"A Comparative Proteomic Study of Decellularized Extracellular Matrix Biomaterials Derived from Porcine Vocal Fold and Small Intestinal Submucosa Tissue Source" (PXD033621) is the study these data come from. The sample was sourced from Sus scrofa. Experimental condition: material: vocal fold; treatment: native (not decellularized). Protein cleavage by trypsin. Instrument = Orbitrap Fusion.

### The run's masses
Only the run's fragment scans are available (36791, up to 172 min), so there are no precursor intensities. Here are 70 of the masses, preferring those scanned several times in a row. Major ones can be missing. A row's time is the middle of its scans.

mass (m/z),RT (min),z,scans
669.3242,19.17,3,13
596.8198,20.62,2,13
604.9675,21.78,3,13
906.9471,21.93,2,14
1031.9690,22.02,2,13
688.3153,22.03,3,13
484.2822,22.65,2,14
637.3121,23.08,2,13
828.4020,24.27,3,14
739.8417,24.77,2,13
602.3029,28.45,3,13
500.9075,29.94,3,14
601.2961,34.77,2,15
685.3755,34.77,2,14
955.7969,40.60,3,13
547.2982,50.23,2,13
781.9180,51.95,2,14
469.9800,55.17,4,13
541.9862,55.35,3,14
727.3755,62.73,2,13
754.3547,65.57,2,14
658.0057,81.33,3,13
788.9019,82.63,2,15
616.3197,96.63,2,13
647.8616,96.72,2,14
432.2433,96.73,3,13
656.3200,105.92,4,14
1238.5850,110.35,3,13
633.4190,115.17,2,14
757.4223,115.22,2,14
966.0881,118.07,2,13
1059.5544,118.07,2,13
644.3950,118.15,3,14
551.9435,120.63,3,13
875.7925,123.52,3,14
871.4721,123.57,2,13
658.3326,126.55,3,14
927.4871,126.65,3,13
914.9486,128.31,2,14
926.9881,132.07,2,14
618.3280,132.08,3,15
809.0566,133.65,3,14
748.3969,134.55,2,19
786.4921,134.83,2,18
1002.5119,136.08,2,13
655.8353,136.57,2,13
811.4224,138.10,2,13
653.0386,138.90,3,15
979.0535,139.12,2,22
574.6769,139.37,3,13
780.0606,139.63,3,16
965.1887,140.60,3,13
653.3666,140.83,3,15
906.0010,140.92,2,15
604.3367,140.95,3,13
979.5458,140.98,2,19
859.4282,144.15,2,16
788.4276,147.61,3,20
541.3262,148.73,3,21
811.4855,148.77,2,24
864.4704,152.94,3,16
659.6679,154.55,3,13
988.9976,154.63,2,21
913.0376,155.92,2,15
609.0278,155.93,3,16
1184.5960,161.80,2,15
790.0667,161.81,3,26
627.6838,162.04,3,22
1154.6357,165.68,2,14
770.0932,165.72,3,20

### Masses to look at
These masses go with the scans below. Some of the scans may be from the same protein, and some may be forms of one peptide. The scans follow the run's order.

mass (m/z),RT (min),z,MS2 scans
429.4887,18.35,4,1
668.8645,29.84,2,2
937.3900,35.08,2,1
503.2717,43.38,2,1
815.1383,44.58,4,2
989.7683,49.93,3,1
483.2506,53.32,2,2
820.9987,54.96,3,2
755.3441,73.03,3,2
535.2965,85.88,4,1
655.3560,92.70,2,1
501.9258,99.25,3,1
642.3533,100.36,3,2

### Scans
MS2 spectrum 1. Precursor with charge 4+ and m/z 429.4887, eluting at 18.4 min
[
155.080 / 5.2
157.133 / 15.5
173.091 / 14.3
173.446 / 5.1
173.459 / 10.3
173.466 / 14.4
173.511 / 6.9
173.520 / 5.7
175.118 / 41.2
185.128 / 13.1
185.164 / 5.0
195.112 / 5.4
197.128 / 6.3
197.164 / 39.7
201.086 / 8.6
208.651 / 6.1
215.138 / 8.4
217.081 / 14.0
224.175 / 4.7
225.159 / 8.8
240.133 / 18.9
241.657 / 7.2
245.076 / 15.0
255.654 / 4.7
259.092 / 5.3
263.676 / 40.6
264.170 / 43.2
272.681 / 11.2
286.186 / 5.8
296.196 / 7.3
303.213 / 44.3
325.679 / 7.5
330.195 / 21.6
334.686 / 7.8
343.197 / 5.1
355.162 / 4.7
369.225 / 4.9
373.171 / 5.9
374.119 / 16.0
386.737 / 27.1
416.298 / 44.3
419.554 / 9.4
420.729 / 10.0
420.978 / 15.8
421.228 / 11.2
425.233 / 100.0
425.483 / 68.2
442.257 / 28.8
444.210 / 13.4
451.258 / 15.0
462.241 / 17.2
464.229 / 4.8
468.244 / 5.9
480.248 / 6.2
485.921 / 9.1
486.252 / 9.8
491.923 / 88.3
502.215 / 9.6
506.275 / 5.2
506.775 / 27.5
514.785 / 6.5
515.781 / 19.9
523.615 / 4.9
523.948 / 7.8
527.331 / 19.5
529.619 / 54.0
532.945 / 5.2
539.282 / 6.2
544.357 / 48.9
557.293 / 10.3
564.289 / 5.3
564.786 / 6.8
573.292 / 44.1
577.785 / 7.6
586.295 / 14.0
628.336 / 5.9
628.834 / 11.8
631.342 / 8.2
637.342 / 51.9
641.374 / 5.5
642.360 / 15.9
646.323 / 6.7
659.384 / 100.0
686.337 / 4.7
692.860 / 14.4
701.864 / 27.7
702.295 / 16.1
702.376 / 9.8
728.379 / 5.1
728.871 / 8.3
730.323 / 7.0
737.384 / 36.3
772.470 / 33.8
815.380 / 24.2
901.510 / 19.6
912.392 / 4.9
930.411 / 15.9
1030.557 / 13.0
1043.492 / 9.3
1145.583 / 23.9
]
Match: HHTVLPYHWQIKR 0.90
From: TCDD inducible poly(ADP-ribose) polymerase (TIPARP, A0A8D0IZD6)
Annotated peaks: y(1)+ (175.118) | y(3)++ (208.651) | y(4)-NH3++ (264.170) | y(4)++ (272.681) | y(2)-NH3+ (286.186) | y(2)+ (303.213) | b(6)++ (343.197) | y(3)+ (416.298) | p-NH3++++ (425.233) | p-NH3++++ isotope (425.483) | y(7)++ (515.781) | y(4)-NH3+ (527.331) | y(4)+ (544.357) | b(9)++ (586.295) | y(7)+ (1030.557)

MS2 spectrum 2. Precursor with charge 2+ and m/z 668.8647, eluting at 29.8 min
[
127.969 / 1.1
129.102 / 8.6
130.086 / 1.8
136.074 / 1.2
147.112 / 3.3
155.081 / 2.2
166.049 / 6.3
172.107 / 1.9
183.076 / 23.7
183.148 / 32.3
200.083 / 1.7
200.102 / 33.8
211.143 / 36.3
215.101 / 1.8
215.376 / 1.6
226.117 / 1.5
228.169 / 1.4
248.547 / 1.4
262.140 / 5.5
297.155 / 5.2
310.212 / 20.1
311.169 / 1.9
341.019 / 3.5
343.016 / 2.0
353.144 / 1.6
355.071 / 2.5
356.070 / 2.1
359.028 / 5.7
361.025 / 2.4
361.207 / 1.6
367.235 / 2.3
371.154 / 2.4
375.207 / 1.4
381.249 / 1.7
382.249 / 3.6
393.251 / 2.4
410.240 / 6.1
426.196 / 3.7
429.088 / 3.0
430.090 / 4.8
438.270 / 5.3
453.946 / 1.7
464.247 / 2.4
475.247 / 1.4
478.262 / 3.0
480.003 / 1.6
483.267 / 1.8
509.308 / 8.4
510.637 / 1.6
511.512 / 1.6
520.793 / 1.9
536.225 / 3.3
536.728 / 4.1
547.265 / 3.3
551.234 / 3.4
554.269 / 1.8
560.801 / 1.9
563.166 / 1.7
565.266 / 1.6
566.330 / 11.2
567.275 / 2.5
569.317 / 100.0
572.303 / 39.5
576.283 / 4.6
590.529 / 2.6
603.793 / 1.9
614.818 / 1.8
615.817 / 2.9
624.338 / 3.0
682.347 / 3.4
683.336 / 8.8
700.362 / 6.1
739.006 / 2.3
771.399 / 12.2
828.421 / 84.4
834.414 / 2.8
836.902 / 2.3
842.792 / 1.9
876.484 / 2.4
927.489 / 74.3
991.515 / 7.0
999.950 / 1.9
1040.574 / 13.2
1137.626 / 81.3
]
Match: AQPLVGAQPNVDK 0.99
From: 2-oxoglutarate dehydrogenase complex component E1 (OGDH, A0A286ZV48)
Annotated peaks: y(1)-H2O+ (129.102) | y(1)-NH3+ (130.086) | y(1)+ (147.112) | a(2)+ (172.107) | b(2)-NH3+ (183.076) | int. PL-CO (183.148) | b(2)+ (200.102) | int. PL (211.143) | int. VD (215.101) | int. QP (226.117) | y(2)+ (262.140) | b(3)+ (297.155) | int. PLV (310.212) | int. PNV (311.169) | y(3)+ (361.207) | int. PLVG (367.235) | b(4)+ (410.240) | int. PNVD (426.196) | int. QPLV (438.270) | y(9)++ (464.247) | y(4)+ (475.247) | b(5)+ (509.308) | y(10)++ (520.793) | y(11)-NH3++ (560.801) | b(6)+ (566.330) | y(11)++ (569.317) | y(5)+ (572.303) | y(12)-H2O++ (624.338) | y(6)-H2O+ (682.347) | y(6)-NH3+ (683.336) | y(6)+ (700.362) | y(7)+ (771.399) | y(8)+ (828.421) | y(9)+ (927.489) | y(10)+ (1040.574) | y(11)+ (1137.626)

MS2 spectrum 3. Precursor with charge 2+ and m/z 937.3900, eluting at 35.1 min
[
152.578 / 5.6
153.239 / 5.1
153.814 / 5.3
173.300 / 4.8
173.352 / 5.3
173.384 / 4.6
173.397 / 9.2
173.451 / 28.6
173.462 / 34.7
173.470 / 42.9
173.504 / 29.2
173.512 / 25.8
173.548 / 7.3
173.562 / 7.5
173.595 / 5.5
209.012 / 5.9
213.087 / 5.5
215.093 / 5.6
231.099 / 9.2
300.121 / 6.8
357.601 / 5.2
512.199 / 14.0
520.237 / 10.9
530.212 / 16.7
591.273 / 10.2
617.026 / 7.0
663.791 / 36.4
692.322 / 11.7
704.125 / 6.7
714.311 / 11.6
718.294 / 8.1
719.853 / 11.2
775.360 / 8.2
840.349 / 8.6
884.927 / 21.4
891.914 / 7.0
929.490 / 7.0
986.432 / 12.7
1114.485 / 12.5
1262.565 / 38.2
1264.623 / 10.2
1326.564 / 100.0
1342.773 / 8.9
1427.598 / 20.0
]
Match: ESTETPDQFM(ox)TADETR 0.90
From: CD44 antigen (A0A8D1W5I2)
Annotated peaks: b(3)-H2O+ (300.121) | y(4)+ (520.237) | b(5)-H2O+ (530.212) | y(5)+ (591.273) | y(11)++ (663.791) | y(6)+ (692.322) | y(12)++ (714.311) | y(7)-CH4SO+ (775.360) | y(8)+ (986.432) | y(9)+ (1114.485) | y(11)-CH4SO+ (1262.565) | y(11)+ (1326.564) | y(12)+ (1427.598)

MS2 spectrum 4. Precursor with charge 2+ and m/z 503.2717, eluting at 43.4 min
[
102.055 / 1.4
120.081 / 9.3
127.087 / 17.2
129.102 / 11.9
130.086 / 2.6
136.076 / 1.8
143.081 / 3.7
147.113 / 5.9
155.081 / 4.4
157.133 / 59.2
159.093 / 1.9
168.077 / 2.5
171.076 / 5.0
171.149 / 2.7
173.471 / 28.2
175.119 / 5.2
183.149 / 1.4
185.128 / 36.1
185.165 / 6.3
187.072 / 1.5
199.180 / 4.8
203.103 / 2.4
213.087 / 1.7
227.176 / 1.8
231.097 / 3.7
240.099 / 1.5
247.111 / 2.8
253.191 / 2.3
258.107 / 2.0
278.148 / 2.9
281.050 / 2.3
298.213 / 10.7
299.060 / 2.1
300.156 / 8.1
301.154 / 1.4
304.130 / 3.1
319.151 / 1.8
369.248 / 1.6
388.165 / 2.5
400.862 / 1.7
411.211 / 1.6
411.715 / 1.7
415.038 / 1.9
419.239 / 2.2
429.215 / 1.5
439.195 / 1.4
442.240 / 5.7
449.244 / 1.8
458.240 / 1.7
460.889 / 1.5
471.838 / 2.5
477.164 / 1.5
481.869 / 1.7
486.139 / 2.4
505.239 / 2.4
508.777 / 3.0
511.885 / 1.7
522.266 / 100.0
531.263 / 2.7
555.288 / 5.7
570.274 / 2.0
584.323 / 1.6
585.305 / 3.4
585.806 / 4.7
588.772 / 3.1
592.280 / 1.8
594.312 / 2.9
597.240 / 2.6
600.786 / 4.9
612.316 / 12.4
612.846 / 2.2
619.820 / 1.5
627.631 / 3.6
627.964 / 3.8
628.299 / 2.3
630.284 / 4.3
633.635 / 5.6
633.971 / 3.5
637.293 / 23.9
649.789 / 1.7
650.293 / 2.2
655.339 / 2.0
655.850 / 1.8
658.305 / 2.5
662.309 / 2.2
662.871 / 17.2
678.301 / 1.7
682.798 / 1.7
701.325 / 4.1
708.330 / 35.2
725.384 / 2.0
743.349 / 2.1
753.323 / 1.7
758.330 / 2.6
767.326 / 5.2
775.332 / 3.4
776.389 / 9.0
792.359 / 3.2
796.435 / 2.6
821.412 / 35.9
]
Match: ALLADPSYR 0.99
From: Stress-induced-phosphoprotein 1 (STIP1, A0A8D1PI28)
Annotated peaks: imm Y (136.076) | a(2)+ (157.133) | y(1)+ (175.119) | b(2)+ (185.128) | int. AD (187.072) | int. LL-CO (199.180) | int. DP (213.087) | int. LL (227.176) | b(3)+ (298.213) | int. LAD (300.156) | y(5)++ (319.151) | b(4)+ (369.248) | y(7)++ (411.211) | y(7)++ isotope (411.715) | y(4)-NH3+ (505.239) | y(4)+ (522.266) | y(5)+ (637.293) | y(6)+ (708.330) | y(7)+ (821.412)

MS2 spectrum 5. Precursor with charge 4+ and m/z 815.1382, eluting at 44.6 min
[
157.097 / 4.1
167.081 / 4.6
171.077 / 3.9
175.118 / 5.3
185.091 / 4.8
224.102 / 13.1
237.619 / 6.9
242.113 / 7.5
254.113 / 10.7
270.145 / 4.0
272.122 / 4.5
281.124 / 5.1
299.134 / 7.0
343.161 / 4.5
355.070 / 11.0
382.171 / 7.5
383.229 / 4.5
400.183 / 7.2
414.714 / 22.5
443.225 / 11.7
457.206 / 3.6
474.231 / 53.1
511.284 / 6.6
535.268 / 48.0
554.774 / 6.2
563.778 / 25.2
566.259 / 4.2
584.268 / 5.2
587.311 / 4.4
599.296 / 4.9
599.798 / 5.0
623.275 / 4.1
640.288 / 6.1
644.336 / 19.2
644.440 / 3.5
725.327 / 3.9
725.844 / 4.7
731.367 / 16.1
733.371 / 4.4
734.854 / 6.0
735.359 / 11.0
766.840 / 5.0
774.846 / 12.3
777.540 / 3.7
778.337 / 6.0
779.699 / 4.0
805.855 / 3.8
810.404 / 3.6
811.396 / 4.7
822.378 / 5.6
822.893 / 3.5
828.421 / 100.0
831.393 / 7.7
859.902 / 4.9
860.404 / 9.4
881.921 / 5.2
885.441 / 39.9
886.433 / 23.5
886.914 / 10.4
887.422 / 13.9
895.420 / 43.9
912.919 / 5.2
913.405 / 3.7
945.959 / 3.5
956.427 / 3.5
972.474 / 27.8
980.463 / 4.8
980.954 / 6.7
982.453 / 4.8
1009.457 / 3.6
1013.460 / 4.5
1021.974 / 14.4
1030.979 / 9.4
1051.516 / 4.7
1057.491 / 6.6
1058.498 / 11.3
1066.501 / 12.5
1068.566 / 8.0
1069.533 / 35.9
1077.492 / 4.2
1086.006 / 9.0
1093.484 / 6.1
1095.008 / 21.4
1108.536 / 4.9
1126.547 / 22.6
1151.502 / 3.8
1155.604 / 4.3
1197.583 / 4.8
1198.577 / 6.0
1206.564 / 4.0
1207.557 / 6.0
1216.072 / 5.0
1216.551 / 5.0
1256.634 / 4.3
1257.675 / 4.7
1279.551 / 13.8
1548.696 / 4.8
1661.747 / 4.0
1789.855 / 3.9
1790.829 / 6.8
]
Match: MVDKMFGFLGTSGGLPGQEGQAPSGFEDLER 0.60; another sequence or form 0.40
From: Unconventional myosin-VIIa (A0A8D1MDH3), if the peptide is right
Annotated peaks: y(1)+ (175.118) | int. PSG-H2O (224.102) | b(4)++ (237.619) | int. PSG (242.113) | b(4)-NH3+ (457.206) | b(4)+ (474.231) | b(9)++ (535.268) | b(10)-H2O++ (554.774) | b(10)++ (563.778) | b(16)-NH3++ (811.396) | b(8)+ (956.427) | y(19)++ (972.474) | b(9)-H2O+ (1051.516) | y(21)-H2O++ (1057.491) | y(21)++ (1066.501) | b(9)+ (1069.533) | y(22)-H2O++ (1086.006) | y(22)++ (1095.008) | b(10)-H2O+ (1108.536) | b(10)+ (1126.547) | y(24)-H2O++ (1216.072) | b(25)-H2O++ (1216.551)

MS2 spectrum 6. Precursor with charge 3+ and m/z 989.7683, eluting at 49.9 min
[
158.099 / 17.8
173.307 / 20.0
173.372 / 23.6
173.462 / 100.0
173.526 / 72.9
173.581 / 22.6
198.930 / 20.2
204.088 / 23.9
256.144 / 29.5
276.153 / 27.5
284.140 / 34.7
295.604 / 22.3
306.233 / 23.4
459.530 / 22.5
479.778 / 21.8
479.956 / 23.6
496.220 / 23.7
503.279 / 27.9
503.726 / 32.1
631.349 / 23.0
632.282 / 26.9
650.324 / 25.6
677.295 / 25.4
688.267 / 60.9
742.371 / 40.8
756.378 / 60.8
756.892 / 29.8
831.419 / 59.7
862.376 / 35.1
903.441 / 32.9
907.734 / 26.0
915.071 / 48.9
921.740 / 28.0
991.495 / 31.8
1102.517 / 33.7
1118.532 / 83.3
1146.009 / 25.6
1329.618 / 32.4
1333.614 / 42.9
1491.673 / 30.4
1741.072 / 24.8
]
Match: ETPWYGQGQDQ(deam)GQGTSQESAAEQGAVEK 0.30; ETPWYGQGQ(deam)DQGQGTSQESAAEQGAVEK 0.25; ETPWYGQGQDQGQ(deam)GTSQESAAEQGAVEK 0.20; ETPWYGQ(deam)GQDQGQGTSQESAAEQGAVEK 0.10; another sequence or form 0.15
From: Synaptophysin like 2 (SYPL2, A0A4X1TF57)
Annotated peaks for the leading candidate: y(2)+ (276.153) | b(4)-H2O+ (496.220) | y(5)+ (503.279) | y(6)+ (631.349) | int. PWYGQ (632.282) | b(5)+ (677.295) | y(7)-H2O+ (742.371) | y(8)+ (831.419) | b(7)+ (862.376) | y(11)+ (1118.532) | y(23)++ (1146.009) | y(13)+ (1333.614) | y(15)+ (1491.673)

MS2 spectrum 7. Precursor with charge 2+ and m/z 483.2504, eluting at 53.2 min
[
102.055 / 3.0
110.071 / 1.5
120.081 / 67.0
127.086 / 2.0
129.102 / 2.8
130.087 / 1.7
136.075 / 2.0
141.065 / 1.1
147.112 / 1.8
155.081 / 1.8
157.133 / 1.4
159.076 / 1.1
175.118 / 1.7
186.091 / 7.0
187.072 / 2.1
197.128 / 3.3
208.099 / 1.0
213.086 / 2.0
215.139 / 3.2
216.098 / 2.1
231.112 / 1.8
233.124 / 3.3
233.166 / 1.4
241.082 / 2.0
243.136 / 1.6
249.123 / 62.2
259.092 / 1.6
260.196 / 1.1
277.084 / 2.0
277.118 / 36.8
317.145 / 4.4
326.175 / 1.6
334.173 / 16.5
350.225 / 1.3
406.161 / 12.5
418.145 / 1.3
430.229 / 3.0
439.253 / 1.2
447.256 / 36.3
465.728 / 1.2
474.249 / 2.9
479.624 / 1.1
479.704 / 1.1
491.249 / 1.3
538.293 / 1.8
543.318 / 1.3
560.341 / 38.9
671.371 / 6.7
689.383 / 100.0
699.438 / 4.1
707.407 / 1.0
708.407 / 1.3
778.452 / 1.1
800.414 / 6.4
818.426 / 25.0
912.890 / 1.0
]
Match: FEENLK(cm)K 0.40; FEELNK(cm)K 0.10; another sequence or form 0.50
From: Nesprin-1 (A0A480VIL0), if the peptide is right
Annotated peaks for the leading candidate: imm E (102.055) | imm F (120.081) | y(1)-H2O+ (129.102) | y(1)-NH3+ (130.087) | y(1)+ (147.112) | int. EE-H2O (241.082) | a(2)+ (249.123) | int. EE (259.092) | b(2)+ (277.118) | b(3)+ (406.161) | p-H2O++ (474.249) | y(4)-NH3+ (543.318) | y(4)+ (560.341) | y(5)-H2O+ (671.371) | y(5)+ (689.383) | y(6)-H2O+ (800.414) | y(6)+ (818.426)

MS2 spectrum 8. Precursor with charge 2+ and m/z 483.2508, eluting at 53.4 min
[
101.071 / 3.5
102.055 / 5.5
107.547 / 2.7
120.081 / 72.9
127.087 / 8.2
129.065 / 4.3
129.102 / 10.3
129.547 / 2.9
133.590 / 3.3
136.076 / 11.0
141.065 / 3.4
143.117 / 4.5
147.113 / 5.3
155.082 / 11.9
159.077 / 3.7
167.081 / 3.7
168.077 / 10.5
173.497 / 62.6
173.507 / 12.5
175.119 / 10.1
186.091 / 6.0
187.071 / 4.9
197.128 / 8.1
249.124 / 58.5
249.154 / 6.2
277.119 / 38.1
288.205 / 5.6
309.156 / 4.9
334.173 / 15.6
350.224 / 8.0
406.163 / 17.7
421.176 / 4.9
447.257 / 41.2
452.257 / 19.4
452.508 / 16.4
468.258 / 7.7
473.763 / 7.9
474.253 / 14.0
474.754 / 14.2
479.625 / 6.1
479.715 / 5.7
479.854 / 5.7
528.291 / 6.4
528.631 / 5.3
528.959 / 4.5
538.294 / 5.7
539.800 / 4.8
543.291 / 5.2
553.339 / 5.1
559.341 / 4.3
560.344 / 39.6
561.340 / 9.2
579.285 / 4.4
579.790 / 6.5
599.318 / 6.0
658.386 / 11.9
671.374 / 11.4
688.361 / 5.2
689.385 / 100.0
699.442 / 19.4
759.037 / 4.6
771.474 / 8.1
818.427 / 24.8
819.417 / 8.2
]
Match: unknown

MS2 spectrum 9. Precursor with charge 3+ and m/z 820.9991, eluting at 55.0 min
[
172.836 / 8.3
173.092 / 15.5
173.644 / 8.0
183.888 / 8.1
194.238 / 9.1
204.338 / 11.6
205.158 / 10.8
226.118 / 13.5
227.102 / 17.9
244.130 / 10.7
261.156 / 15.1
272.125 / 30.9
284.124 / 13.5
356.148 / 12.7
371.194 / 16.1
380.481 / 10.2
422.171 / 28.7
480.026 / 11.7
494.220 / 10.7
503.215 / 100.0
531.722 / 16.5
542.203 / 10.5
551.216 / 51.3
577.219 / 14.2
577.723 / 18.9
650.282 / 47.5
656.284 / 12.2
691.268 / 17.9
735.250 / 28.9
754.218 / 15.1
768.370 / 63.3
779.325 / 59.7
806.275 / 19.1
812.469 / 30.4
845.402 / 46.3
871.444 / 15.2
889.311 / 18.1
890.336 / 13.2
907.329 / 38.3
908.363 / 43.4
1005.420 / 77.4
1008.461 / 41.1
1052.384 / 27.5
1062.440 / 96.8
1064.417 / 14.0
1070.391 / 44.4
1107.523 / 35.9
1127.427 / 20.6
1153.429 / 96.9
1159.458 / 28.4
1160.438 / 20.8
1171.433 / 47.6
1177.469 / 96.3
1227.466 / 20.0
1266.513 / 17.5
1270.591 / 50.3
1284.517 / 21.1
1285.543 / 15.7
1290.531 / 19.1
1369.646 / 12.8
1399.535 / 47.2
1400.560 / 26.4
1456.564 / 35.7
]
Match: ATYGC(cm)HDTYTLDGPEEVEC(cm)NK 0.99
From: Beta-2-glycoprotein 1 (APOH, A0A8D1VIU0)
Annotated peaks: b(2)+ (173.092) | int. PE (227.102) | y(2)-NH3+ (244.130) | y(2)+ (261.156) | int. GPE (284.124) | int. PEE (356.148) | y(3)+ (422.171) | y(8)++ (503.215) | y(9)++ (531.722) | y(4)+ (551.216) | b(10)-H2O++ (577.219) | b(10)-H2O++ isotope (577.723) | y(5)+ (650.282) | b(12)-H2O++ (691.268) | y(6)+ (779.325) | b(7)+ (806.275) | b(8)-H2O+ (889.311) | b(8)+ (907.329) | y(7)+ (908.363) | y(8)+ (1005.420) | b(9)-H2O+ (1052.384) | y(9)+ (1062.440) | b(9)+ (1070.391) | b(10)-H2O+ (1153.429) | y(10)-H2O+ (1159.458) | y(10)-NH3+ (1160.438) | b(10)+ (1171.433) | y(10)+ (1177.469) | b(11)-H2O+ (1266.513) | b(11)+ (1284.517) | y(11)+ (1290.531) | b(12)+ (1399.535) | b(13)+ (1456.564)

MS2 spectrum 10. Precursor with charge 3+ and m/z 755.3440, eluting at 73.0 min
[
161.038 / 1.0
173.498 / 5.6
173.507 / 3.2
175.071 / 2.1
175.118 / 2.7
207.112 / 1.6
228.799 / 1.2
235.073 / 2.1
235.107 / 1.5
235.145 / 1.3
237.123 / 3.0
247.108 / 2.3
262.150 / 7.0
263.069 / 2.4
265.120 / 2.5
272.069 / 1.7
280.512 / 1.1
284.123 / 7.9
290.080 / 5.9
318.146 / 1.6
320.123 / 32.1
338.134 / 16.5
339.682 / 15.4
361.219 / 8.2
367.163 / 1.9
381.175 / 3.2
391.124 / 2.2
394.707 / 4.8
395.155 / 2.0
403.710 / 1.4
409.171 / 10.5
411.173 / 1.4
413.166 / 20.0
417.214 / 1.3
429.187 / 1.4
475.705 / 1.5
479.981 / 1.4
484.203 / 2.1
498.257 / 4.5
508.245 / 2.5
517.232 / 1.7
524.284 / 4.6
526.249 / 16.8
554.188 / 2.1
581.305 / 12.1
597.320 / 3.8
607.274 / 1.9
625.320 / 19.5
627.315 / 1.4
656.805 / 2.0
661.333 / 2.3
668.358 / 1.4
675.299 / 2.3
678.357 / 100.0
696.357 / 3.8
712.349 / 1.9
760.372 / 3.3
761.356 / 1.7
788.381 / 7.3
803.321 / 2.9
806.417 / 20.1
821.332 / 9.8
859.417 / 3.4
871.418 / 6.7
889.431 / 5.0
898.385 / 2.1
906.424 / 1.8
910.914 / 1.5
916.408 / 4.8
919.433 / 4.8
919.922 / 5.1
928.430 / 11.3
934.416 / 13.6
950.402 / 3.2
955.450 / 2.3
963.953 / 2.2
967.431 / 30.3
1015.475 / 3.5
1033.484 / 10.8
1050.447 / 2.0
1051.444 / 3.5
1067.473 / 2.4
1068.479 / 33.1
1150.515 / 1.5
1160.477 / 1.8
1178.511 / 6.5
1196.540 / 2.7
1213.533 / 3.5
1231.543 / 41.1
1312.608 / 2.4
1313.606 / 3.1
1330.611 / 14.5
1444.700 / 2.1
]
Match: SSYAPGEEIVYTC(cm)QPGYVSR 0.99
From: Beta-2-glycoprotein 1 (APOH, A0A8D1VIU0)
Annotated peaks: b(2)+ (175.071) | y(1)+ (175.118) | int. YA-CO (207.112) | int. TC(cm)-CO (235.073) | int. YA (235.107) | int. YT-CO (237.123) | int. YT-H2O (247.108) | y(2)+ (262.150) | int. TC(cm) (263.069) | int. YT (265.120) | int. PGE (284.123) | int. C(cm)Q (290.080) | int. PGY (318.146) | b(3)-H2O+ (320.123) | b(3)+ (338.134) | y(6)++ (339.682) | y(3)+ (361.219) | a(4)+ (381.175) | y(7)-H2O++ (394.707) | y(7)++ (403.710) | b(4)+ (409.171) | int. PGEE (413.166) | int. PGYV (417.214) | y(8)-NH3++ (475.705) | y(4)+ (524.284) | int. PGEEI (526.249) | int. YTC(cm)Q (554.188) | y(5)+ (581.305) | y(10)-H2O++ (607.274) | int. PGEEIV (625.320) | y(11)-H2O++ (656.805) | y(6)-NH3+ (661.333) | y(6)+ (678.357) | b(8)-H2O+ (803.321) | y(7)+ (806.417) | b(8)+ (821.332) | a(9)+ (906.424) | b(9)-H2O+ (916.408) | y(16)-H2O++ (919.433) | y(16)-NH3++ (919.922) | y(16)++ (928.430) | b(9)+ (934.416) | y(8)-NH3+ (950.402) | y(17)++ (963.953) | y(8)+ (967.431) | b(10)-H2O+ (1015.475) | b(10)+ (1033.484) | y(9)-NH3+ (1051.444) | y(9)+ (1068.479) | b(11)+ (1196.540) | y(10)-H2O+ (1213.533) | y(10)+ (1231.543) | y(11)-H2O+ (1312.608) | y(11)-H2O+ isotope (1313.606) | y(11)+ (1330.611)

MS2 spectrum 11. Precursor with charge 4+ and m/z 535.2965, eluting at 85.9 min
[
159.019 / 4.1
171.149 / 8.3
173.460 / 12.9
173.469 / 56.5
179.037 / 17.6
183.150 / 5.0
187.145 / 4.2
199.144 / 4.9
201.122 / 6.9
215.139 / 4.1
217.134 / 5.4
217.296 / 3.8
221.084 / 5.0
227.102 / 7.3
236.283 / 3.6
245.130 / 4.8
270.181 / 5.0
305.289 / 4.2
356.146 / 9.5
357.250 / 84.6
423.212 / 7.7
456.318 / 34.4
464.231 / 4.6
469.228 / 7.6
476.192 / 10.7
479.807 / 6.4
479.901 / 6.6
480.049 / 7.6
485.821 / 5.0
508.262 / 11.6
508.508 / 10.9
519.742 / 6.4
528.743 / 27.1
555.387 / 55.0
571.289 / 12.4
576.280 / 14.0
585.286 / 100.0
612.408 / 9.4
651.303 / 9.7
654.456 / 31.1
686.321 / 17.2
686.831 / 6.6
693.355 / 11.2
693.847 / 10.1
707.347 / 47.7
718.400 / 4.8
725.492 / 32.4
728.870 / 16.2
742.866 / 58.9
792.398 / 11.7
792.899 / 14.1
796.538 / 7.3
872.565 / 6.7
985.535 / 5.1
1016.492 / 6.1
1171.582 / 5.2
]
Match: GRTC(cm)PKPEELPFAVVVPLK 0.99
From: Beta-2-glycoprotein 1 (APOH, A0A8D1VIU0)
Annotated peaks: int. VV-CO (171.149) | int. VV (199.144) | int. PF-CO (217.134) | int. PE (227.102) | int. PF (245.130) | int. AVV (270.181) | int. PEE (356.146) | y(3)+ (357.250) | y(4)+ (456.318) | int. PEEL (469.228) | b(4)+ (476.192) | b(9)-H2O++ (519.742) | b(9)++ (528.743) | y(5)+ (555.387) | b(10)-H2O++ (576.280) | b(10)++ (585.286) | y(6)+ (654.456) | b(12)++ (707.347) | y(7)+ (725.492) | b(13)++ (742.866) | b(14)++ (792.398) | b(14)++ isotope (792.899) | y(8)+ (872.565)

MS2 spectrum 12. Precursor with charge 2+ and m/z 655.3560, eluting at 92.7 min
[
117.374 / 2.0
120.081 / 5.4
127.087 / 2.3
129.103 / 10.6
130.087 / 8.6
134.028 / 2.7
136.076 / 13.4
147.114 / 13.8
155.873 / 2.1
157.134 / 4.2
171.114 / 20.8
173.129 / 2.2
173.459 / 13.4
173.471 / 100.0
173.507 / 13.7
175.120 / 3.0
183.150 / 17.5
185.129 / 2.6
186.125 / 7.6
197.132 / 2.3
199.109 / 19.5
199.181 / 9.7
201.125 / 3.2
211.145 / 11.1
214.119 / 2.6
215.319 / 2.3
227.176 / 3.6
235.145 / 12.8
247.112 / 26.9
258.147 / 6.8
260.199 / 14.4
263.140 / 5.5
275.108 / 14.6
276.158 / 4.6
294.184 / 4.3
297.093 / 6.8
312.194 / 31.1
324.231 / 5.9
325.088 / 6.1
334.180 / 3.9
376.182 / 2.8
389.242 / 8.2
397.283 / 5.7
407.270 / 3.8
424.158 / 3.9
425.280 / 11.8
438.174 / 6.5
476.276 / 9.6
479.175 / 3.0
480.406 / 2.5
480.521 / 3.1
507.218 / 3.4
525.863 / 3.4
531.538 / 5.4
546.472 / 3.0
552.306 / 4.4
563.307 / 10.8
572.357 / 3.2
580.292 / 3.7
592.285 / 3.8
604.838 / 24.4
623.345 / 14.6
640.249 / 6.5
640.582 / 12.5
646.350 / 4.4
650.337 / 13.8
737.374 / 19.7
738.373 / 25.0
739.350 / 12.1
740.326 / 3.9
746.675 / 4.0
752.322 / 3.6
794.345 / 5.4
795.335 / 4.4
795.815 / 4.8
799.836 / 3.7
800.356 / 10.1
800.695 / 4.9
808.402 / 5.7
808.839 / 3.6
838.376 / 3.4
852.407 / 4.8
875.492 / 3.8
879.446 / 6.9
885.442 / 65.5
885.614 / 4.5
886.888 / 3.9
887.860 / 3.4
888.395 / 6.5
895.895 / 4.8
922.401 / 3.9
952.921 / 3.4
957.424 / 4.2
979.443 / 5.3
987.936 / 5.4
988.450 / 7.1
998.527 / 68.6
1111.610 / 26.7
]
Match: TPILFDAYEIK 0.99
From: Annexin (A0A480XZU6)
Annotated peaks: imm F (120.081) | y(1)-H2O+ (129.103) | y(1)-NH3+ (130.087) | imm Y (136.076) | y(1)+ (147.114) | a(2)+ (171.114) | int. PI-CO (183.150) | b(2)+ (199.109) | int. IL-CO (199.181) | int. PI (211.145) | int. IL (227.176) | y(2)+ (260.199) | b(3)-H2O+ (294.184) | b(3)+ (312.194) | int. PIL (324.231) | y(3)+ (389.242) | a(4)+ (397.283) | b(4)-H2O+ (407.270) | b(4)+ (425.280) | y(4)+ (552.306) | y(10)++ (604.838) | y(5)+ (623.345) | p-H2O++ (646.350) | y(6)+ (738.373) | y(7)+ (885.442) | y(8)+ (998.527) | y(9)+ (1111.610)

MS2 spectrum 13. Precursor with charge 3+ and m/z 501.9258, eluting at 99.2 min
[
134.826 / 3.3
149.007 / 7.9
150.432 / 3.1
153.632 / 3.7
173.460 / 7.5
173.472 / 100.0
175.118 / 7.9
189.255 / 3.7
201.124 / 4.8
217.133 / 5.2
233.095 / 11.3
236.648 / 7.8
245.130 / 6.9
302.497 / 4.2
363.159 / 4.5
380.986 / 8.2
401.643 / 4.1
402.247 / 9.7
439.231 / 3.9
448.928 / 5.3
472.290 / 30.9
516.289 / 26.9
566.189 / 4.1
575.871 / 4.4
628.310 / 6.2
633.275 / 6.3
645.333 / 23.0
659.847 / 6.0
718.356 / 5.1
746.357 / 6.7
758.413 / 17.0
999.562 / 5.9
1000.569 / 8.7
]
Match: VC(cm)PFAGILENGAVR 0.99
From: Beta-2-glycoprotein 1 (APOH, A0A8D1VIU0)
Annotated peaks: y(1)+ (175.118) | a(2)+ (233.095) | y(4)+ (402.247) | y(5)+ (516.289) | y(6)-NH3+ (628.310) | b(6)+ (633.275) | y(6)+ (645.333) | b(7)+ (746.357) | y(7)+ (758.413) | y(10)+ (999.562)

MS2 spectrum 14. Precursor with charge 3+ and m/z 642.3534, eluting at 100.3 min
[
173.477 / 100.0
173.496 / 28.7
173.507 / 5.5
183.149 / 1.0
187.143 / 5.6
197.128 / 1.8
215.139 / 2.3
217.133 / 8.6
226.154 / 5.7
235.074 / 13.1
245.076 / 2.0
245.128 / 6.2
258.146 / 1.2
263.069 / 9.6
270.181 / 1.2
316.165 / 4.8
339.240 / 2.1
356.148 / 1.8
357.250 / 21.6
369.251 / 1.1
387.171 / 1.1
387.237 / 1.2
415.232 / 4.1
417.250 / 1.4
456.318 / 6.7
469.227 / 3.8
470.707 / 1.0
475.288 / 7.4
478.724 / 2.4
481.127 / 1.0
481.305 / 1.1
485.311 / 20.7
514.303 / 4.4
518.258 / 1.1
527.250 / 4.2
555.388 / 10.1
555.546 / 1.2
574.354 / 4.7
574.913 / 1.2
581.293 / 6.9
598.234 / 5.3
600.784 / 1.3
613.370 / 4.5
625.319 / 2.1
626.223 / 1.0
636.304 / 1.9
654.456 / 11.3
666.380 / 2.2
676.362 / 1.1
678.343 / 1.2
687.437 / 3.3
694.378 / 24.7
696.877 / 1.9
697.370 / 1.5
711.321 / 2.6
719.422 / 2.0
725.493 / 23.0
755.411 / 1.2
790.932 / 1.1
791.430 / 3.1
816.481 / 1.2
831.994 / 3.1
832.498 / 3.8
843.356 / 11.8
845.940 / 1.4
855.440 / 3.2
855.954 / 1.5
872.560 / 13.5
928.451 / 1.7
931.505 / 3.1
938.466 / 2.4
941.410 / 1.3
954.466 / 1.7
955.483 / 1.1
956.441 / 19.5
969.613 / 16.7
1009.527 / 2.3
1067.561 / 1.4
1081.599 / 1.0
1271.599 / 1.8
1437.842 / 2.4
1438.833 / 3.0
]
Against scan 11, this peptide measures about 213.12 Da lighter. The peaks in common include that scan's y(3)+, y(4)+, y(5)+, y(6)+, y(7)+ and y(8)+. Shifted by that mass, divided by the ion's charge: that scan's b(4)+ to 263.069 (b(2)+ here), b(10)++ to 478.724 (b(8)++ here), b(12)++ to 600.784 (b(10)++ here), b(13)++ to 636.304 (b(11)++ here).
Match: TC(cm)PKPEELPFAVVVPLK 0.99
From: Beta-2-glycoprotein 1 (APOH, A0A8D1VIU0)
Annotated peaks: a(2)+ (235.074) | b(2)+ (263.069) | int. AVV (270.181) | int. PFA (316.165) | y(3)-H2O+ (339.240) | int. PEE (356.148) | y(3)+ (357.250) | int. AVVV (369.251) | int. C(cm)PK (387.171) | int. PFAV (415.232) | int. FAVV (417.250) | y(4)+ (456.318) | int. PEEL (469.227) | b(8)++ (478.724) | y(9)++ (485.311) | int. PFAVV (514.303) | b(9)++ (527.250) | y(5)+ (555.388) | int. PKPEE (581.293) | b(10)++ (600.784) | int. PFAVVV (613.370) | b(11)++ (636.304) | y(6)+ (654.456) | int. PKPEEL (694.378) | y(13)++ (719.422) | y(7)+ (725.493) | y(15)++ (831.994) | y(15)++ isotope (832.498) | b(7)+ (843.356) | y(8)+ (872.560) | a(8)+ (928.451) | b(8)+ (956.441) | y(9)+ (969.613) | b(11)+ (1271.599) | y(13)+ (1437.842) | y(13)+ isotope (1438.833)

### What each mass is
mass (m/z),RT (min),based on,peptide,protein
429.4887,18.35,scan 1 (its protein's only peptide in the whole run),HHTVLPYHWQIKR,TIPARP (rests on one peptide)
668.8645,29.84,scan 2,AQPLVGAQPNVDK,OGDH
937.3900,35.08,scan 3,ESTETPDQFM(ox)TADETR,CD44 antigen (A0A8D1W5I2)
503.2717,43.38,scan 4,ALLADPSYR,STIP1
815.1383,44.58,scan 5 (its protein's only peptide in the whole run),MVDKMFGFLGTSGGLPGQEGQAPSGFEDLER (uncertain),"Unconventional myosin-VIIa (A0A8D1MDH3), if the peptide is right (rests on one peptide)"
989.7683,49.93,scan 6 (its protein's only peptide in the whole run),ETPWYGQGQDQ(deam)GQGTSQESAAEQGAVEK (uncertain),SYPL2 (rests on one peptide)
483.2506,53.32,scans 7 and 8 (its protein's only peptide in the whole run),FEENLK(cm)K (only a guess),"Nesprin-1 (A0A480VIL0), if the peptide is right (rests on one peptide)"
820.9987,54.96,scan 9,ATYGC(cm)HDTYTLDGPEEVEC(cm)NK,APOH
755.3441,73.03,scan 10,SSYAPGEEIVYTC(cm)QPGYVSR,APOH
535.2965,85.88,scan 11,GRTC(cm)PKPEELPFAVVVPLK,APOH
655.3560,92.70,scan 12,TPILFDAYEIK,Annexin (A0A480XZU6)
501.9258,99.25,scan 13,VC(cm)PFAGILENGAVR,APOH
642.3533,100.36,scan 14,TC(cm)PKPEELPFAVVVPLK,APOH

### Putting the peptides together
- Scans 9, 10, 11, 13 and 14: 5 peptides of Beta-2-glycoprotein 1 (APOH, A0A8D1VIU0). These scans cover residues 20-58, 83-96 and 230-250 of its 345 residues.